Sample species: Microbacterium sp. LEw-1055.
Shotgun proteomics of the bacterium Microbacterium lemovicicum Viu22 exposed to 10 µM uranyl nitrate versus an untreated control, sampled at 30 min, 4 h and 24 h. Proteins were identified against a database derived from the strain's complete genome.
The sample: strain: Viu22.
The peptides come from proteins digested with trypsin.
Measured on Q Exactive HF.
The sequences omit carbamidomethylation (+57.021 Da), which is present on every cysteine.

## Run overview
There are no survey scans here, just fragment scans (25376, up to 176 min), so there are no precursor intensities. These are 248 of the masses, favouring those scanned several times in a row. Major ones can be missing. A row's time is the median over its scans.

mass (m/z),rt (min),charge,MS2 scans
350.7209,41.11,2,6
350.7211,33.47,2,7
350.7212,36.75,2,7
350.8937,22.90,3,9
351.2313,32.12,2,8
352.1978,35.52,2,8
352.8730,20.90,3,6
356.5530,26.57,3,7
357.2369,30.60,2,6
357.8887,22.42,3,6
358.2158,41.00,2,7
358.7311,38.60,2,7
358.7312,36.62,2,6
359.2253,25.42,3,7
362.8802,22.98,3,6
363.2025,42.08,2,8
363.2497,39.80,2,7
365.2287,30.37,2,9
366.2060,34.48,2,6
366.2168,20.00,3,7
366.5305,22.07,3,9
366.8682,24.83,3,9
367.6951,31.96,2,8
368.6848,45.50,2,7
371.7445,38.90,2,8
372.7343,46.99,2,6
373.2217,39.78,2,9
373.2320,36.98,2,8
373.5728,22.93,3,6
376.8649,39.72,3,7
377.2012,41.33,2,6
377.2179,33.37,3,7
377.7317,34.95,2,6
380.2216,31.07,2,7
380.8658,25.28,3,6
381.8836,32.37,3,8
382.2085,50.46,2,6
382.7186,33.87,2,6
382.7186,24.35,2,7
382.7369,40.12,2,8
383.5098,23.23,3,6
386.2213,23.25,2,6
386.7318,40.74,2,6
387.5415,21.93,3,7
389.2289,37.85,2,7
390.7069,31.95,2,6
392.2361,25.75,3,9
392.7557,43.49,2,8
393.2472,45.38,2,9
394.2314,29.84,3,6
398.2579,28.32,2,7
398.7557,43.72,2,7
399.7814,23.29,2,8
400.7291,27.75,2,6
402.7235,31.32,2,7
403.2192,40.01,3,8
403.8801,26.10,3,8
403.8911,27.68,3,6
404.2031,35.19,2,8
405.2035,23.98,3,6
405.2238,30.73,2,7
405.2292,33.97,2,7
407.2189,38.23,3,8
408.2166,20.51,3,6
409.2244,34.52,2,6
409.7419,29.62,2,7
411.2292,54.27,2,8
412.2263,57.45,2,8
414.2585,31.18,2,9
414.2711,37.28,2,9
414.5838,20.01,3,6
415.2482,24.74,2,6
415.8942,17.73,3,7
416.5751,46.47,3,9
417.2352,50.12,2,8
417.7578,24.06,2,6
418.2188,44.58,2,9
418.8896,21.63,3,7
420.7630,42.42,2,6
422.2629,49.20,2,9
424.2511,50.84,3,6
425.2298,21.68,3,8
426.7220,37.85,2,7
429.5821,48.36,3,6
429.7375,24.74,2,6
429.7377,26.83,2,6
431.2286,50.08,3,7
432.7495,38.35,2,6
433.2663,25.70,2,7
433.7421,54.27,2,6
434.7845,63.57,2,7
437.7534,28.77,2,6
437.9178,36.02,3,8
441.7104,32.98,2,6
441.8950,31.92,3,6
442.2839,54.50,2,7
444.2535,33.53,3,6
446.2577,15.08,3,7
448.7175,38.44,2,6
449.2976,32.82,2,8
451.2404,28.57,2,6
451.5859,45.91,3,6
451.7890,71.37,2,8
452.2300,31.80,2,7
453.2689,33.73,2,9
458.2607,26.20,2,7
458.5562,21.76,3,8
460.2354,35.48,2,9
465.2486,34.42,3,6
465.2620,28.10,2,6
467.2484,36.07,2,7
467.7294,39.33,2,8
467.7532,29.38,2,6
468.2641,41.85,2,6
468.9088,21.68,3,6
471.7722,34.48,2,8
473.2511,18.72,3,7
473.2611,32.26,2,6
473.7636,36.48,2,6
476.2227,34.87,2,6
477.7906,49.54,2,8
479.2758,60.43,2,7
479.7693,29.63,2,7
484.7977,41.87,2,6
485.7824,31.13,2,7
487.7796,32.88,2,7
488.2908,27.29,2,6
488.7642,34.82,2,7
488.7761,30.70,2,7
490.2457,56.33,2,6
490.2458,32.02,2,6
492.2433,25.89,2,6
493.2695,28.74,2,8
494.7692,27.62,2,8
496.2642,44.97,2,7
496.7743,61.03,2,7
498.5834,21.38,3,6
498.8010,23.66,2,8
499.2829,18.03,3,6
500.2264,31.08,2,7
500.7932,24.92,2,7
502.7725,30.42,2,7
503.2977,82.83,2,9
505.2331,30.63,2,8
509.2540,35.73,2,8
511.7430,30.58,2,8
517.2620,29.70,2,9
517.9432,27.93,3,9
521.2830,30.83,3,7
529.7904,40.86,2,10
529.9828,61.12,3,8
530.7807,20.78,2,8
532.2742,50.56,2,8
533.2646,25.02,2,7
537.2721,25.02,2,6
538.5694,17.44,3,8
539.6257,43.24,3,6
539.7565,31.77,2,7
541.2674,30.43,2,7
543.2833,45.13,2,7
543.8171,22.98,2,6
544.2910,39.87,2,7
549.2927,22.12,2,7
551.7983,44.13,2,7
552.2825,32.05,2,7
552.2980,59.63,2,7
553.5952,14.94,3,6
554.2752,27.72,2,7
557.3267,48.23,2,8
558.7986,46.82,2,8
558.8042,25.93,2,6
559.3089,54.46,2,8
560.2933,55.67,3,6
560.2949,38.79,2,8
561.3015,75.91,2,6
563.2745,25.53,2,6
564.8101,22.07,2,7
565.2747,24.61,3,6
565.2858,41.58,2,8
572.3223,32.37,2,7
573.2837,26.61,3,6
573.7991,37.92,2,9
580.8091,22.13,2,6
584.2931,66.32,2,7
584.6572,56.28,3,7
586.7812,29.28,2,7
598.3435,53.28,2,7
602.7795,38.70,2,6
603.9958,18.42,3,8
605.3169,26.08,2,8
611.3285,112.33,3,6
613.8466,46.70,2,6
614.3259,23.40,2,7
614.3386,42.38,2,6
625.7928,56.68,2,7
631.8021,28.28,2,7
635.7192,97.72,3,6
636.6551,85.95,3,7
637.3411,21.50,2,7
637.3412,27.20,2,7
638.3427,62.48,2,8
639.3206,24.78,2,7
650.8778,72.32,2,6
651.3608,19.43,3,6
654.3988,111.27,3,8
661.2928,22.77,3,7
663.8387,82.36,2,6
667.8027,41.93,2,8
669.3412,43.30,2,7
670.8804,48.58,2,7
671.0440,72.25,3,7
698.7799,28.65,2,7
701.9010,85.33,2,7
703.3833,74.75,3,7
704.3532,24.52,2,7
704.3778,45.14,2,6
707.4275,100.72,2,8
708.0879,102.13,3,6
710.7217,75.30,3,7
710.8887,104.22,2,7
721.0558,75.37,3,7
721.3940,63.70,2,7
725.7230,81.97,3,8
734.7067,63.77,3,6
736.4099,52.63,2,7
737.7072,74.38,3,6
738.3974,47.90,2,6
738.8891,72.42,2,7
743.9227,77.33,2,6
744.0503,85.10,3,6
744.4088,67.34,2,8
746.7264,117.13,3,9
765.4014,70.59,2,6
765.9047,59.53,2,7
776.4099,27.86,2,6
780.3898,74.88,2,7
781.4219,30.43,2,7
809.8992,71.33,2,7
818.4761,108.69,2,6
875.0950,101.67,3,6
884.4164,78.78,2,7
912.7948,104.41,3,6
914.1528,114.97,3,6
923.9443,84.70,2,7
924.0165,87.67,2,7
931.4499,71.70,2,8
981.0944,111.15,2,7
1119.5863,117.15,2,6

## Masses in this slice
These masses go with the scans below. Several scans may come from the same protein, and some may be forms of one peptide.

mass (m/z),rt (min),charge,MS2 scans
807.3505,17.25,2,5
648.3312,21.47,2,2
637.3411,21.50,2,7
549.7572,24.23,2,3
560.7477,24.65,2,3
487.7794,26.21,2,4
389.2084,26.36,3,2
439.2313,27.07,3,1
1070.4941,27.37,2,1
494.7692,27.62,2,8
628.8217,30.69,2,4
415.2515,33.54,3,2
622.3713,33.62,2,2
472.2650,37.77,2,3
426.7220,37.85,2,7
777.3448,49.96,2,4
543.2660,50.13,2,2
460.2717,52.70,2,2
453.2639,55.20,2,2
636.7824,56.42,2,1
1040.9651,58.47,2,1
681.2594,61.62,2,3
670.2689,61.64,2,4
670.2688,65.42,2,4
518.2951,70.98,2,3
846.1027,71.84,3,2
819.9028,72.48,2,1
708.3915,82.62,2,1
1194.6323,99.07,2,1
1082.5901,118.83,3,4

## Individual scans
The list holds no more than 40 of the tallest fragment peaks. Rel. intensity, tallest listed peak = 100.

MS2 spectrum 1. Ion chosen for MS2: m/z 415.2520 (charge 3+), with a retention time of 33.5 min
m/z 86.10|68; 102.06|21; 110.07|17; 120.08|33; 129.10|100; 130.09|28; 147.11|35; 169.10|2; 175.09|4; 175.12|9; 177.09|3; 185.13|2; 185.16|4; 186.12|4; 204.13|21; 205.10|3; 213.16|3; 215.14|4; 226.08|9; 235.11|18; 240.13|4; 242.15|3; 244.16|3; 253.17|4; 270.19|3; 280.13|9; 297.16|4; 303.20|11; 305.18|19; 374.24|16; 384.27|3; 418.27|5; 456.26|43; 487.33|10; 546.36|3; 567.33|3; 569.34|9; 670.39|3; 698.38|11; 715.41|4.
Hits:
1. IRADLEKLTGK [high]
Ion assignments:
ion	m/z
y_1 +K	147.11
y_2 +G	204.13
y_3 +T	305.18
y_4 +L	418.27
y_5 +K	546.36
b_2 +IR	270.19
b_4 +AD	456.26
b_5 +L	569.34
b_6 +E	698.38
y_1-H2O	129.10
y_1-NH3	130.09
y_2-H2O	186.12
b_2-NH3	253.17
a_6	670.39
LT internal	215.14
imm L/I	86.10
imm E	102.06

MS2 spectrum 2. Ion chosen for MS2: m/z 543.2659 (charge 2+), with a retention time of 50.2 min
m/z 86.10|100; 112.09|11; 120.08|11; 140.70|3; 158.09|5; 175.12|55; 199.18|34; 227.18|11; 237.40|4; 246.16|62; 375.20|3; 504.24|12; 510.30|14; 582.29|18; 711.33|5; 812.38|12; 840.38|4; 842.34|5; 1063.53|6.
Hits:
1. IIAFDEEAR plus a sodium ion in place of a proton (+21.982 Da), site not determined [fairly high]
Ion assignments:
ion	m/z
y_1 +R	175.12
y_2 +A	246.16
y_3 +E	375.20
y_4 +E	504.24
b_2 +II	227.18
b_5 +AFD[Cation:Na]	582.29
b_6 +E	711.33
b_7 +E	840.38
y_1-NH3	158.09
a_2	199.18
a_7	812.38
imm L/I	86.10
imm R-NH3	112.09
imm F	120.08

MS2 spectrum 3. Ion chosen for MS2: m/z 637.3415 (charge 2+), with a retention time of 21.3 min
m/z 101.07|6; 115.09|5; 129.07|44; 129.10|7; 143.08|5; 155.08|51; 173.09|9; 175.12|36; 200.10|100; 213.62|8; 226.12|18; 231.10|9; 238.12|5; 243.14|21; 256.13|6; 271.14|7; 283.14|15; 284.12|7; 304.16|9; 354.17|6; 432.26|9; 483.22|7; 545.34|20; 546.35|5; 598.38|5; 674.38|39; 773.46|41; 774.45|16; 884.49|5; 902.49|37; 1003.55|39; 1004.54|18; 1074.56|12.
Hits:
1. AGAATEVELKER [high]
Ion assignments:
ion	m/z
y_1 +R	175.12
y_2 +E	304.16
y_3 +K	432.26
y_4 +L	545.34
y_5 +E	674.38
y_6 +V	773.46
y_7 +E	902.49
y_8 +T	1003.55
b_2 +AG	129.07
b_3 +A	200.10
b_4 +A	271.14
y_7-H2O	884.49
b_5-H2O	354.17
b_6-H2O	483.22
a_2	101.07
a_4	243.14
AA-CO internal	115.09
AA internal	143.08
AT-H2O internal	155.08
AT internal	173.09
TE internal	231.10

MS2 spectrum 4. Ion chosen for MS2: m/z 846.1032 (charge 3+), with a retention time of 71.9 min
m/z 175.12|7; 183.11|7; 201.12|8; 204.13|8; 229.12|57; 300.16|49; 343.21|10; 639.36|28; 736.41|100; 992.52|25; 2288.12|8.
Hits:
1. LDALGVNYYHGELVGAQPPAQPAR [fairly high]
Ion assignments:
ion	m/z
y_1 +R	175.12
y_3 +PA	343.21
y_6 +PAQ	639.36
y_7 +P	736.41
y_10 +GAQ	992.52
b_2 +LD	229.12
b_3 +A	300.16
a_2	201.12

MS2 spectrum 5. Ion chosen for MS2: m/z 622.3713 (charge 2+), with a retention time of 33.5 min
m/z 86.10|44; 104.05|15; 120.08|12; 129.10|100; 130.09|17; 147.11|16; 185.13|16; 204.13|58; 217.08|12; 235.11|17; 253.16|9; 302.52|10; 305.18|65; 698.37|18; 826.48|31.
Same neutral mass as scan 1, in a different charge state and at about the same time. The peaks in common include that scan's b_6, y_1, y_2 and y_3.
Hits:
1. IRADLEKLTGK [high]
Ion assignments:
ion	m/z
y_1 +K	147.11
y_2 +G	204.13
y_3 +T	305.18
b_6	698.37
b_7 +K	826.48
y_1-H2O	129.10
y_1-NH3	130.09
b_2-NH3	253.16
imm L/I	86.10

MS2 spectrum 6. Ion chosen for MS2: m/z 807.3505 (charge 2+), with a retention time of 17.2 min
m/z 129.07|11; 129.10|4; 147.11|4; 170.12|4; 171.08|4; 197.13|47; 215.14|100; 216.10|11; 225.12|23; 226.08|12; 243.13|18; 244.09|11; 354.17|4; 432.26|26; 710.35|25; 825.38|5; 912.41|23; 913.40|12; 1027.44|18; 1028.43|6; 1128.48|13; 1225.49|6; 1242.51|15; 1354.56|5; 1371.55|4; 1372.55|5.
Hits:
1. EIENTDSDYDREK [high]
Ion assignments:
ion	m/z
y_1 +K	147.11
y_3 +RE	432.26
y_5 +YD	710.35
y_6 +D	825.38
y_7 +S	912.41
y_8 +D	1027.44
y_9 +T	1128.48
y_10 +N	1242.51
b_2 +EI	243.13
y_1-H2O	129.10
y_10-NH3	1225.49
y_11-NH3	1354.56
b_2-H2O	225.12
b_3-H2O	354.17
a_2	215.14
NT internal	216.10
EN-H2O internal	226.08
EN internal	244.09

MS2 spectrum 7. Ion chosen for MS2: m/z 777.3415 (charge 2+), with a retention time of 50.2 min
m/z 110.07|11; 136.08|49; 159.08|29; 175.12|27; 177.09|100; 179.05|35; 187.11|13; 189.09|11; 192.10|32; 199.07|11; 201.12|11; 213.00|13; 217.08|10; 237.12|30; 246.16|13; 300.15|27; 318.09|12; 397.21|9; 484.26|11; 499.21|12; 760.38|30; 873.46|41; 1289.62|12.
Hits: no confident match

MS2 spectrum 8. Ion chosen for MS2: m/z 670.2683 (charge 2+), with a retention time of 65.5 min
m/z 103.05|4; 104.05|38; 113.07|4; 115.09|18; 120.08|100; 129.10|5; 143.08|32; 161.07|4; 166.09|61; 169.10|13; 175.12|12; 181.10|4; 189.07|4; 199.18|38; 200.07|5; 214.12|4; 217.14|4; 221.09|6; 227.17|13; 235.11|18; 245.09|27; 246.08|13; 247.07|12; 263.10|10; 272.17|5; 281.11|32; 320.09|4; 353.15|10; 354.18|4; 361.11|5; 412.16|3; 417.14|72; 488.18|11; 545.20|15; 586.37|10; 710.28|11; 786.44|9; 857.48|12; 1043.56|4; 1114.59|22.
Hits:
1. AAAPM[Oxidation]GDPSGGMDF [fairly high]
Ion assignments:
ion	m/z
y_1 +F	166.09
y_2 +D	281.11
y_7	710.28
b_2 +AA	143.08
b_3 +A	214.12
y_2-H2O	263.10
a_2	115.09
GM-CO internal	161.07
AP internal	169.10
GM internal	189.07
PM[Oxidation] internal	245.09
MD internal	247.07
M[Oxidation]GD internal	320.09
PM[Oxidation]GD internal	417.14
PSGGMD internal	545.20
imm M	104.05
imm F	120.08
Likely interfering peptide: IIADAAAEGLIQR (2+, m/z 670.88): y_1 175.12, b_2 227.17, y_5 586.37, y_7 786.44, y_8 857.48, y_11 1114.59

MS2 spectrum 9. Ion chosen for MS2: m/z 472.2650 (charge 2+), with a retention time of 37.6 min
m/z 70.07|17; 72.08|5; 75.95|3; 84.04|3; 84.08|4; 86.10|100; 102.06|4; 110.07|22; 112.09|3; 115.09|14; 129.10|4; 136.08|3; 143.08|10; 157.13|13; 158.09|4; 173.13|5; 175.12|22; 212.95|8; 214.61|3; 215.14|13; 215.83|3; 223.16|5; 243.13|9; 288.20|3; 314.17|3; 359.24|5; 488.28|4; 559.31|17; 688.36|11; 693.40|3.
Hits:
1. AALEAEIAR [high]
Ion assignments:
ion	m/z
y_1 +R	175.12
y_3 +IA	359.24
y_4 +E	488.28
y_5 +A	559.31
y_6 +E	688.36
b_2 +AA	143.08
y_1-NH3	158.09
a_2	115.09
LE-CO internal	215.14
LE internal	243.13
ALE internal	314.17
imm E-H2O	84.04
imm L/I	86.10
imm E	102.06
imm R-NH3	112.09

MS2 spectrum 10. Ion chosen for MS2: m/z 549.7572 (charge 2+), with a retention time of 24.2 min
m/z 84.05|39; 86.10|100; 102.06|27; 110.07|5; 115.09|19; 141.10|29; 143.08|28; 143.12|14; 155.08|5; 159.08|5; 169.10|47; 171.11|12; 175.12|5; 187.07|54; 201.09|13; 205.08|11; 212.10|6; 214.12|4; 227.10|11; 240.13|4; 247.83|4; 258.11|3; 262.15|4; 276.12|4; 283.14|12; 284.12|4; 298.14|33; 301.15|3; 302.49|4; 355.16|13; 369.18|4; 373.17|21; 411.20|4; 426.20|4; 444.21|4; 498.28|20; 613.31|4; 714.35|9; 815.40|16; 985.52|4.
Hits:
1. AAASAGPEAPAEG [high]
Ion assignments:
ion	m/z
y_2 +EG	205.08
y_3 +A	276.12
y_4 +P	373.17
y_5 +A	444.21
b_2 +AA	143.08
b_3 +A	214.12
b_4 +S	301.15
y_2-H2O	187.07
y_3-H2O	258.11
y_4-H2O	355.16
y_5-H2O	426.20
b_4-H2O	283.14
b_6-H2O	411.20
a_2	115.09
APA internal	240.13
GPE internal	284.12
PEA internal	298.14
EAPA internal	369.18
imm E-H2O	84.05
imm E	102.06
Likely interfering peptide: LGITTDHVSR (2+, m/z 549.80): b_2 171.11, y_1 175.12, y_2 262.15, y_4 498.28, y_5 613.31, y_6 714.35, y_7 815.40

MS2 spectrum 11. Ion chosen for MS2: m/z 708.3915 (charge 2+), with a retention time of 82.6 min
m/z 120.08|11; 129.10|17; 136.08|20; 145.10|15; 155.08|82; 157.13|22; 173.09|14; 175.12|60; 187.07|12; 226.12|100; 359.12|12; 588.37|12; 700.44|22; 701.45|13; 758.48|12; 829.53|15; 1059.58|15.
Hits:
1. ATALDDAGIAASVLK [fairly high]
Ion assignments:
ion	m/z
y_6	588.37
y_7 +I	701.45
y_8 +G	758.48
y_9 +A	829.53
y_11 +DD	1059.58
b_2 +AT	173.09
y_1-H2O	129.10
b_2-H2O	155.08
b_3-H2O	226.12
a_2	145.10
DA internal	187.07
DDAG internal	359.12

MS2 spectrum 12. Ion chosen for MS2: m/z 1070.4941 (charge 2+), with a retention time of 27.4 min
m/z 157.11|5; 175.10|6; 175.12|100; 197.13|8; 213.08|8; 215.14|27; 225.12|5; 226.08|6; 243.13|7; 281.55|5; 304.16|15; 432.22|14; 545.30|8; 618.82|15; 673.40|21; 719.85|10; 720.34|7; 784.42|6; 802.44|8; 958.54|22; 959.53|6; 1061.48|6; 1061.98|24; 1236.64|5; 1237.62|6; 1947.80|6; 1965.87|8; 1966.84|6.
Compared with scan 6, the neutral mass is about 526.29 Da heavier. Recurring here: that scan's b_2. Moved by the same mass: scan 6's y_1 to 673.40 (y_5 here), y_3 to 958.54 (y_7 here), y_5 to 1236.64 (y_9 here).
Hits:
1. EIENTDSDYDREKLQER [high]
Ion assignments:
ion	m/z
y_1 +R	175.12
y_2 +E	304.16
y_3 +Q	432.22
y_4 +L	545.30
y_5 +K	673.40
y_6 +E	802.44
y_7 +R	958.54
y_9 +YD	1236.64
y_9²⁺	618.82
y_11²⁺ +SD	719.85
b_2 +EI	243.13
b_16	1965.87
y_1-H2O	157.11
y_6-H2O	784.42
b_2-H2O	225.12
a_2	215.14
precursor-H2O²⁺	1061.48
precursor-NH3²⁺	1061.98

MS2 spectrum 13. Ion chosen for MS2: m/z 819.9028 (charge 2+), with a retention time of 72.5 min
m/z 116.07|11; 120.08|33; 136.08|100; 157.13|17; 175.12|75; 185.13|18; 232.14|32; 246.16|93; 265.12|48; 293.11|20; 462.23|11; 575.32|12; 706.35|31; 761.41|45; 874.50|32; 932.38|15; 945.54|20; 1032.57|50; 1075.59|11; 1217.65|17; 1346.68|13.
Hits:
1. YEEGGASAISVLTEGR [high]
Ion assignments:
ion	m/z
y_1 +R	175.12
y_2 +G	232.14
y_4 +TE	462.23
y_5 +L	575.32
y_7 +SV	761.41
y_8 +I	874.50
y_9 +A	945.54
y_10 +S	1032.57
y_13 +GGA	1217.65
y_14 +E	1346.68
b_2 +YE	293.11
a_2	265.12
AI-CO internal	157.13
AI internal	185.13
imm Y	136.08

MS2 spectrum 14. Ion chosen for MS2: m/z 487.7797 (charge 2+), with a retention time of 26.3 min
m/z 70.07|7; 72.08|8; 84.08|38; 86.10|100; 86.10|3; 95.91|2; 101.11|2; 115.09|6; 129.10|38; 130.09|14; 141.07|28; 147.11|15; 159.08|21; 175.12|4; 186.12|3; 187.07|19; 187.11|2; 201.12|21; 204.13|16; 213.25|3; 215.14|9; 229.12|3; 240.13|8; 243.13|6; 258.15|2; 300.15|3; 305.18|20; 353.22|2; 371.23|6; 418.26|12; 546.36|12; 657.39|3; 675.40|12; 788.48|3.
Against scan 5, this peptide measures about 269.18 Da lighter. Recurring here: scan 5's y_1, y_2 and y_3.
Hits:
1. ADLEKLTGK [high]
Ion assignments:
ion	m/z
y_1 +K	147.11
y_2 +G	204.13
y_3 +T	305.18
y_4 +L	418.26
y_5 +K	546.36
y_6 +E	675.40
y_7 +L	788.48
b_2 +AD	187.07
b_3 +L	300.15
y_1-H2O	129.10
y_1-NH3	130.09
y_2-H2O	186.12
y_2-NH3	187.11
y_4-NH3²⁺	201.12
y_6-H2O	657.39
a_2	159.08
LT internal	215.14
DL internal	229.12
EK-H2O internal	240.13
LE internal	243.13
EK internal	258.15
LEK-H2O internal	353.22
LEK internal	371.23
imm K-NH3	84.08
imm L/I	86.10
imm K	101.11

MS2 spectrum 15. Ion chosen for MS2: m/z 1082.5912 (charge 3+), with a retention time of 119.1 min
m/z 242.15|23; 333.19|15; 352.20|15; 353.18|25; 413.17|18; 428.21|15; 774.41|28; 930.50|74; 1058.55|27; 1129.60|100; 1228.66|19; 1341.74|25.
Hits:
1. QIQLNILEVKNPEADAQLVAQGVAEQLSAR [fairly high]
Ion assignments:
ion	m/z
y_3 +SAR	333.19
y_7	774.41
y_9 +GV	930.50
y_10 +Q	1058.55
y_11 +A	1129.60
y_12 +V	1228.66
y_13 +L	1341.74
b_2 +QI	242.15
b_3-H2O	352.20
b_3-NH3	353.18
PEAD internal	413.17
DAQL internal	428.21

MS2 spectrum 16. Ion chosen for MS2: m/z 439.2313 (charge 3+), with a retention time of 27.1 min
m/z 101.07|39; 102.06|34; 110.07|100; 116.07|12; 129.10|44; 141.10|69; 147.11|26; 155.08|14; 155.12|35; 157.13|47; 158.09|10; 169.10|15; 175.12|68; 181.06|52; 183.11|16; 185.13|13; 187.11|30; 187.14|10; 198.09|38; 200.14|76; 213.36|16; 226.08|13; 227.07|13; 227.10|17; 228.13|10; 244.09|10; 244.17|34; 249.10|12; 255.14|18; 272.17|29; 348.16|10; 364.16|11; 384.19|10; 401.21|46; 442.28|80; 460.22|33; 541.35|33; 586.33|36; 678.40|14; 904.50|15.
Hits:
1. QDPAPEHVAVPR [high]
Ion assignments:
ion	m/z
y_1 +R	175.12
y_2 +P	272.17
y_4 +AV	442.28
y_5 +V	541.35
y_6 +H	678.40
y_8 +PE	904.50
b_2 +QD	244.09
y_1-NH3	158.09
y_2-NH3	255.14
b_2-H2O	226.08
b_2-NH3	227.07
a_1	101.07
PEH internal	364.16
imm E	102.06
imm H	110.07

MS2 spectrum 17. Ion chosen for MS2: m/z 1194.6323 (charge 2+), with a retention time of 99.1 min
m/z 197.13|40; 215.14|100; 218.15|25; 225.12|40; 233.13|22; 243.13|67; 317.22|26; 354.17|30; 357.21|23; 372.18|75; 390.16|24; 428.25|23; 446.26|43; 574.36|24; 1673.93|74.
Hits:
1. EIELDDPYEKIGAELVKEVAK [fairly high]
Ion assignments:
ion	m/z
y_2 +AK	218.15
y_3 +V	317.22
y_4 +E	446.26
y_5 +K	574.36
y_15	1673.93
b_2 +EI	243.13
b_3 +E	372.18
y_4-H2O	428.25
b_2-H2O	225.12
b_3-H2O	354.17
a_2	215.14
VKE internal	357.21
PYE internal	390.16

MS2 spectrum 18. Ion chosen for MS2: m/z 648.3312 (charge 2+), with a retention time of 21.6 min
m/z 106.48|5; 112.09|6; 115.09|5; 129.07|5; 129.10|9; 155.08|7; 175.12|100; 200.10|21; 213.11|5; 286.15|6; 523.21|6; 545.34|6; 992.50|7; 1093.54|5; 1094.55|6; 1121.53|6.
Compared with scan 3, the neutral mass is about 21.98 Da heavier. The peaks in common include that scan's b_2, b_3, y_1 and y_4.
Hits:
1. AGAATEVELKER plus a sodium ion in place of a proton (+21.982 Da), site not determined [fairly high]
Ion assignments:
ion	m/z
y_1 +R	175.12
y_4 +LKE	545.34
b_2 +AG	129.07
b_3 +A	200.10
b_6 +ATE[Cation:Na]	523.21
b_10	992.50
b_11 +E	1121.53
y_2-H2O	286.15
imm R-NH3	112.09

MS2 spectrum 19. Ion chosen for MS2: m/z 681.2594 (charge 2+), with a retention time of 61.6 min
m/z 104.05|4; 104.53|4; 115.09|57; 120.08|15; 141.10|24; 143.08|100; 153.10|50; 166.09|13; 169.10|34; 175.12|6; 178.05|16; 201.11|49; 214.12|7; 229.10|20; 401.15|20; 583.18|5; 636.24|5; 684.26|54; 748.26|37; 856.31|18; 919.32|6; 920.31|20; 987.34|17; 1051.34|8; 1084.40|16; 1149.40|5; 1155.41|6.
Hits:
1. AAAPMGDPSGGM[Oxidation]DF plus a sodium ion in place of a proton (+21.982 Da), site not determined [low]
Ion assignments:
ion	m/z
y_1 +F	166.09
y_7	748.26
y_9 +GD	920.31
y_10 +M	1051.34
b_2 +AA	143.08
b_3 +A	214.12
y_7-CH4SO	684.26
y_9-CH4SO	856.31
y_10-CH4SO	987.34
y_11-CH4SO	1084.40
a_2	115.09
AP-CO internal	141.10
AP internal	169.10
PM-CO internal	201.11
PM internal	229.10
PMGD internal	401.15
PSGGM[Oxidation]D[Cation:Na] internal	583.18
imm M	104.05
imm F	120.08

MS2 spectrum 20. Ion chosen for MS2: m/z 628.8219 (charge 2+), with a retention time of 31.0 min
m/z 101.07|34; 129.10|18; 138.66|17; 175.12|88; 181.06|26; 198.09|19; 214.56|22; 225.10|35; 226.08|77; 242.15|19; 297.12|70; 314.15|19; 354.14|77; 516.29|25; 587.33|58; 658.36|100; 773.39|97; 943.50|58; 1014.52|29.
Hits:
1. QNAGLDAAAQAAR [high]
Ion assignments:
ion	m/z
y_1 +R	175.12
y_5	516.29
y_6 +A	587.33
y_7 +A	658.36
y_8 +D	773.39
y_10 +GL	943.50
y_11 +A	1014.52
b_3 +QNA	314.15
b_2-H2O	225.10
b_2-NH3	226.08
b_3-NH3	297.12
b_4-NH3	354.14
a_1	101.07

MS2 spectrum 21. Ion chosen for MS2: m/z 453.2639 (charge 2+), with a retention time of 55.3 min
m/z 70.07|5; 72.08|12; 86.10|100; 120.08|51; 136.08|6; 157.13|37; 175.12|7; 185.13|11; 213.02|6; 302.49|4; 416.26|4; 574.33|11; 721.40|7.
Hits:
1. LAFGTAGLR [high]
Ion assignments:
ion	m/z
y_1 +R	175.12
y_4 +AGL	416.26
y_6 +GT	574.33
y_7 +F	721.40
b_2 +LA	185.13
a_2	157.13
imm L/I	86.10
imm F	120.08

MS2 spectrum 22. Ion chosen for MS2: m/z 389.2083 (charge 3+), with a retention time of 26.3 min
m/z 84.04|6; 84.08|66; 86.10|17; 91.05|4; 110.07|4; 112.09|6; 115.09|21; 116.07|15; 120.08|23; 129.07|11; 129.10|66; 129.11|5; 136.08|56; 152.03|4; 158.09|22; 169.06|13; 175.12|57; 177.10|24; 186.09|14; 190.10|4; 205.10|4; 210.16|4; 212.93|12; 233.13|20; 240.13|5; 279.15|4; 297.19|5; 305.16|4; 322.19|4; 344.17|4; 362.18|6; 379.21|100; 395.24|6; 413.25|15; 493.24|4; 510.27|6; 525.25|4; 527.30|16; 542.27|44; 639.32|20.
Hits:
1. GQKVNPYGFR [high]
Ion assignments:
ion	m/z
y_1 +R	175.12
y_2 +F	322.19
y_3 +G	379.21
y_4 +Y	542.27
y_5 +P	639.32
b_2 +GQ	186.09
b_4 +KV	413.25
b_5 +N	527.30
y_2-NH3	305.16
y_3-NH3	362.18
y_4-NH3	525.25
b_2-NH3	169.06
b_4-H2O	395.24
b_5-NH3	510.27
a_2	158.09
GF-CO internal	177.10
GF internal	205.10
imm Q-NH3	84.04
imm K-NH3	84.08
imm R-NH3	112.09
imm F	120.08
imm R	129.11
imm Y	136.08

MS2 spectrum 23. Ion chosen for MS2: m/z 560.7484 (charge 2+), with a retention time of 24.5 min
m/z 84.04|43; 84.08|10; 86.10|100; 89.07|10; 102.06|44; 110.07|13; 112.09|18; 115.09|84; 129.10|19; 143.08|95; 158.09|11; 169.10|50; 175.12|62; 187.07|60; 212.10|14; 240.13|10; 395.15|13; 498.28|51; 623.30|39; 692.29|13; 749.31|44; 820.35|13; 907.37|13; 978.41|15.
Hits:
1. AAASAGPEAPAEG and a sodium ion in place of a proton (+21.982 Da), position not fixed by the fragments [fairly high]
Ion assignments:
ion	m/z
y_4	395.15
y_7 +PEA	692.29
y_8 +G	749.31
y_9 +A	820.35
y_10 +S	907.37
y_11 +A	978.41
b_2 +AA	143.08
a_2	115.09
APA internal	240.13
imm E-H2O	84.04
imm E	102.06

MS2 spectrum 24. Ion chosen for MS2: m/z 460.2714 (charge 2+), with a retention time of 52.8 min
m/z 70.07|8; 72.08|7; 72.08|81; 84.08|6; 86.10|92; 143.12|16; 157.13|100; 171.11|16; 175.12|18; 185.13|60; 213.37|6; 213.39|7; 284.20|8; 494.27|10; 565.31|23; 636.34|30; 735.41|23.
Hits:
1. ALVAAFATR [high]
Ion assignments:
ion	m/z
y_1 +R	175.12
y_4 +FAT	494.27
y_5 +A	565.31
y_6 +A	636.34
y_7 +V	735.41
b_2 +AL	185.13
b_3 +V	284.20
a_2	157.13
VA-CO internal	143.12
VA internal	171.11
imm V	72.08
imm L/I	86.10

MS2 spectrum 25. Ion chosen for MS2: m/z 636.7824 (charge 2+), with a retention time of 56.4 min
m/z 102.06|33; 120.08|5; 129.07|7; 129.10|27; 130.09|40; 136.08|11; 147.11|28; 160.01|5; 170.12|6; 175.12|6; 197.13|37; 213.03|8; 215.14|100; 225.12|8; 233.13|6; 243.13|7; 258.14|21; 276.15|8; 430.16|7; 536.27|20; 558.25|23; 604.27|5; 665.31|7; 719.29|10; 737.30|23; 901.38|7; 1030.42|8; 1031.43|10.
Hits:
1. EIELDDPYEK with a sodium ion in place of a proton (+21.982 Da) (unlocalised) [fairly high]
Ion assignments:
ion	m/z
y_1 +K	147.11
y_2 +E	276.15
y_4 +PY	536.27
y_7 +LD[Cation:Na]D	901.38
y_8 +E	1030.42
b_2 +EI	243.13
b_6	737.30
y_1-H2O	129.10
y_1-NH3	130.09
y_2-H2O	258.14
b_2-H2O	225.12
b_5-H2O	604.27
b_6-H2O	719.29
a_1	102.06
a_2	215.14
imm Y	136.08
y_8 13C	1031.43

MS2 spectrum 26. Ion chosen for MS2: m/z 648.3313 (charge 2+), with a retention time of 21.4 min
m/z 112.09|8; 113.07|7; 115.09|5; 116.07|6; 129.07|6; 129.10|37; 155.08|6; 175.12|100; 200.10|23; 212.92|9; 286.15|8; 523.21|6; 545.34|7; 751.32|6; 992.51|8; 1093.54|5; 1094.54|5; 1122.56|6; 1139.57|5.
The same precursor as scan 18 and at about the same time. Shared peaks include that scan's b_2, b_3, b_6, b_10, y_1 and y_4.
Hits:
1. AGAATEVELKER plus a sodium ion in place of a proton (+21.982 Da), site not determined [fairly high]
Ion assignments:
ion	m/z
y_1 +R	175.12
y_4 +LKE	545.34
b_2 +AG	129.07
b_3 +A	200.10
b_6 +ATE[Cation:Na]	523.21
b_8 +VE	751.32
b_10 +LK	992.51
y_2-H2O	286.15
imm R-NH3	112.09

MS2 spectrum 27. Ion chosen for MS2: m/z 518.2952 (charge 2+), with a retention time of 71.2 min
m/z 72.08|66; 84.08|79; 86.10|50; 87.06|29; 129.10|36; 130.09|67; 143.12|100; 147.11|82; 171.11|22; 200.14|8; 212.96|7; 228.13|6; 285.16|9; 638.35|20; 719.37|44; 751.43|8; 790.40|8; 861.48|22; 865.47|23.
Hits:
1. GLNILADAVK + a sodium ion in place of a proton (+21.982 Da) (site open) [fairly high]
Ion assignments:
ion	m/z
y_1 +K	147.11
y_6	638.35
y_7 +I	751.43
y_8 +N	865.47
b_2 +GL	171.11
b_3 +N	285.16
b_7	719.37
y_1-H2O	129.10
y_1-NH3	130.09
a_2	143.12
LN-CO internal	200.14
LN internal	228.13
imm V	72.08
imm K-NH3	84.08
imm L/I	86.10
imm N	87.06

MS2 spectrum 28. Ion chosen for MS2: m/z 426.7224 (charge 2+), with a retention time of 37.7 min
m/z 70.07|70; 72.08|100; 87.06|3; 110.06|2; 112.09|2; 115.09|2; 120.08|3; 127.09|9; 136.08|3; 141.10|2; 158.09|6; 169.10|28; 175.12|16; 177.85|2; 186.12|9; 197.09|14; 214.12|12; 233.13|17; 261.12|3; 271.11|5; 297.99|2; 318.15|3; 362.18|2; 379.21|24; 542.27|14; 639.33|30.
Against scan 22, the neutral mass is about 313.17 Da lighter. The peaks in common include that scan's y_1, y_3, y_4 and y_5. Moved by the same mass: scan 22's b_5 to 214.12 (b_2 here).
Hits:
1. VNPYGFR [high]
Ion assignments:
ion	m/z
y_1 +R	175.12
y_3 +GF	379.21
y_4 +Y	542.27
y_5 +P	639.33
b_2 +VN	214.12
y_1-NH3	158.09
y_3-NH3	362.18
b_2-NH3	197.09
a_2	186.12
PY-CO internal	233.13
PY internal	261.12
PYG internal	318.15
imm P	70.07
imm V	72.08
imm N	87.06
imm R-NH3	112.09
imm F	120.08
imm Y	136.08

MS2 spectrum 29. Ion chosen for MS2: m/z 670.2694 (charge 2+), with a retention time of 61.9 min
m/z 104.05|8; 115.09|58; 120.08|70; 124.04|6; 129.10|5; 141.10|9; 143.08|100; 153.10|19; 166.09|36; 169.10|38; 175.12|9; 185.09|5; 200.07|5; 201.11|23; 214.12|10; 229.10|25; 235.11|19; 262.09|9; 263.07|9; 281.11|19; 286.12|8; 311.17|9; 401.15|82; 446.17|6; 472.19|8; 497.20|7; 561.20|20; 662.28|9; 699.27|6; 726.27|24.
Same precursor as scan 8, but 4 min earlier. A modification may sit on another residue here, which would move the fragments between the two sites. Recurring here: scan 8's b_2, b_3, y_1 and y_2.
Hits:
1. AAAPMGDPSGGM[Oxidation]DF [medium]
2. AAAPM[Oxidation]GDPSGGMDF [very low]
Ion assignments, assuming the first:
ion	m/z
y_1 +F	166.09
y_2 +D	281.11
b_2 +AA	143.08
b_3 +A	214.12
b_4 +P	311.17
y_7-CH4SO	662.28
a_2	115.09
AP-CO internal	141.10
AP internal	169.10
PS internal	185.09
PM-CO internal	201.11
PM internal	229.10
GGM[Oxidation] internal	262.09
M[Oxidation]D internal	263.07
PMG internal	286.12
PMGD internal	401.15
PSGGM[Oxidation] internal	446.17
PSGGM[Oxidation]D internal	561.20
imm M	104.05
imm F	120.08

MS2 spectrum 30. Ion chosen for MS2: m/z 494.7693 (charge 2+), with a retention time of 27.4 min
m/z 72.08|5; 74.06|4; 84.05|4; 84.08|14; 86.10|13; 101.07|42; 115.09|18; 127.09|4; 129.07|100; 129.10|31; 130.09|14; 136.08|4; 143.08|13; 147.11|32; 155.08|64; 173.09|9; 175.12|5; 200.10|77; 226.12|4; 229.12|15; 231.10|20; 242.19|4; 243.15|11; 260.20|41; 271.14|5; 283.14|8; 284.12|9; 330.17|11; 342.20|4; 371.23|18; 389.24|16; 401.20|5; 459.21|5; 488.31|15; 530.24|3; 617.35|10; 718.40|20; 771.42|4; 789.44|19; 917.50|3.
Against scan 3, this peptide measures about 285.14 Da lighter. The peaks in common include that scan's b_2, b_3 and b_4. Moved by the same mass: that scan's y_3 to 147.11 (y_1 here), y_4 to 260.20 (y_2 here), y_5 to 389.24 (y_3 here), y_6 to 488.31 (y_4 here), y_7 to 617.35 (y_5 here).
Hits:
1. AGAATEVELK [high]
Ion assignments:
ion	m/z
y_1 +K	147.11
y_2 +L	260.20
y_3 +E	389.24
y_4 +V	488.31
y_5 +E	617.35
y_6 +T	718.40
y_7 +A	789.44
y_9 +GA	917.50
b_2 +AG	129.07
b_3 +A	200.10
b_4 +A	271.14
y_1-H2O	129.10
y_1-NH3	130.09
y_2-H2O	242.19
y_3-H2O	371.23
y_7-H2O	771.42
a_2	101.07
a_4	243.15
AA-CO internal	115.09
AA internal	143.08
AT-H2O internal	155.08
AT internal	173.09
EV internal	229.12
TE internal	231.10
TEV internal	330.17
VEL internal	342.20
ATEV internal	401.20
TEVE internal	459.21
imm V	72.08
imm T	74.06
imm E-H2O	84.05
imm K-NH3	84.08
imm L/I	86.10

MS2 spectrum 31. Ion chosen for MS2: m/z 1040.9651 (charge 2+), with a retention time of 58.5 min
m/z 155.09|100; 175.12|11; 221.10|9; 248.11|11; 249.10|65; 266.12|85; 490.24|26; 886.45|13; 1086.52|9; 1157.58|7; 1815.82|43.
Hits:
1. HQPTDESEAAEPLADWER [fairly high]
Ion assignments:
ion	m/z
y_1 +R	175.12
y_3 +WE	490.24
y_7	886.45
y_9 +AE	1086.52
y_10 +A	1157.58
y_16	1815.82
b_2 +HQ	266.12
b_2-H2O	248.11
b_2-NH3	249.10

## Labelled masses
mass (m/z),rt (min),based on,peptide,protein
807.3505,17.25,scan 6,EIENTDSDYDREK,groEL
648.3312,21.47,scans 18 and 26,AGAATEVELKER + a sodium ion in place of a proton (+21.982 Da) (site open),groEL
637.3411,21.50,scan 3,AGAATEVELKER,groEL
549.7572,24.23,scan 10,AAASAGPEAPAEG,-
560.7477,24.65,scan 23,"AAASAGPEAPAEG, carrying a sodium ion in place of a proton (+21.982 Da) at an undetermined site",-
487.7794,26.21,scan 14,ADLEKLTGK,rpsC
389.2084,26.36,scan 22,GQKVNPYGFR,rpsC
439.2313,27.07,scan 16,QDPAPEHVAVPR,-
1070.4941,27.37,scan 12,EIENTDSDYDREKLQER,groEL
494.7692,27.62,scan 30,AGAATEVELK,groEL
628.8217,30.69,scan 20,QNAGLDAAAQAAR,-
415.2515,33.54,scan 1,IRADLEKLTGK,rpsC
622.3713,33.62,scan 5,IRADLEKLTGK,rpsC
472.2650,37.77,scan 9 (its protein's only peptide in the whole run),AALEAEIAR,cpfC (rests on one peptide)
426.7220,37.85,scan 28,VNPYGFR,rpsC
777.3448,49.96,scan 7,not assigned,-
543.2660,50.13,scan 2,IIAFDEEAR + a sodium ion in place of a proton (+21.982 Da) (site open),groEL
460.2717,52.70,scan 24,ALVAAFATR,-
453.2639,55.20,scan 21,LAFGTAGLR,Phospho-sugar mutase (A0ACD4B9X1)
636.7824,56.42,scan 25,"EIELDDPYEK, carrying a sodium ion in place of a proton (+21.982 Da) at an undetermined site",groEL
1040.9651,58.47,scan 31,HQPTDESEAAEPLADWER,-
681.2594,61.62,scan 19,AAAPMGDPSGGM[Oxidation]DF with a sodium ion in place of a proton (+21.982 Da); the site is not settled (only a guess),"a variant or close relative of groEL, if the peptide is right"
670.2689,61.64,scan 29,AAAPMGDPSGGM[Oxidation]DF (site uncertain),a variant or close relative of groEL
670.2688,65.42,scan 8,AAAPM[Oxidation]GDPSGGMDF,a variant or close relative of groEL
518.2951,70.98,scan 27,GLNILADAVK with a sodium ion in place of a proton (+21.982 Da) (unlocalised),a variant or close relative of groEL
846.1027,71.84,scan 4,LDALGVNYYHGELVGAQPPAQPAR,-
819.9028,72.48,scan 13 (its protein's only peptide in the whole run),YEEGGASAISVLTEGR,indole-3-glycerol-phosphate synthase (A0A147F3L7) (rests on one peptide)
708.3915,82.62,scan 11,ATALDDAGIAASVLK,-
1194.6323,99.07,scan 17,EIELDDPYEKIGAELVKEVAK,groEL
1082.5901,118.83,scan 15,QIQLNILEVKNPEADAQLVAQGVAEQLSAR,rpsC

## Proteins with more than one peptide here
- Scans 1, 5, 14, 15, 22 and 28: 5 peptides of Small ribosomal subunit protein uS3 (rpsC, A0A2T7WQT6, Microbacterium testaceum). These scans cover residues 2-11 and 91-131 of its 252 residues.
- Scans 2, 3, 6, 8, 12, 17, 18, 25, 26, 27, 29 and 30: 9 peptides of Chaperonin GroEL (groEL, A0A147FBV7, Microbacterium testaceum) or of its close relatives. Scan 19 may belong here too.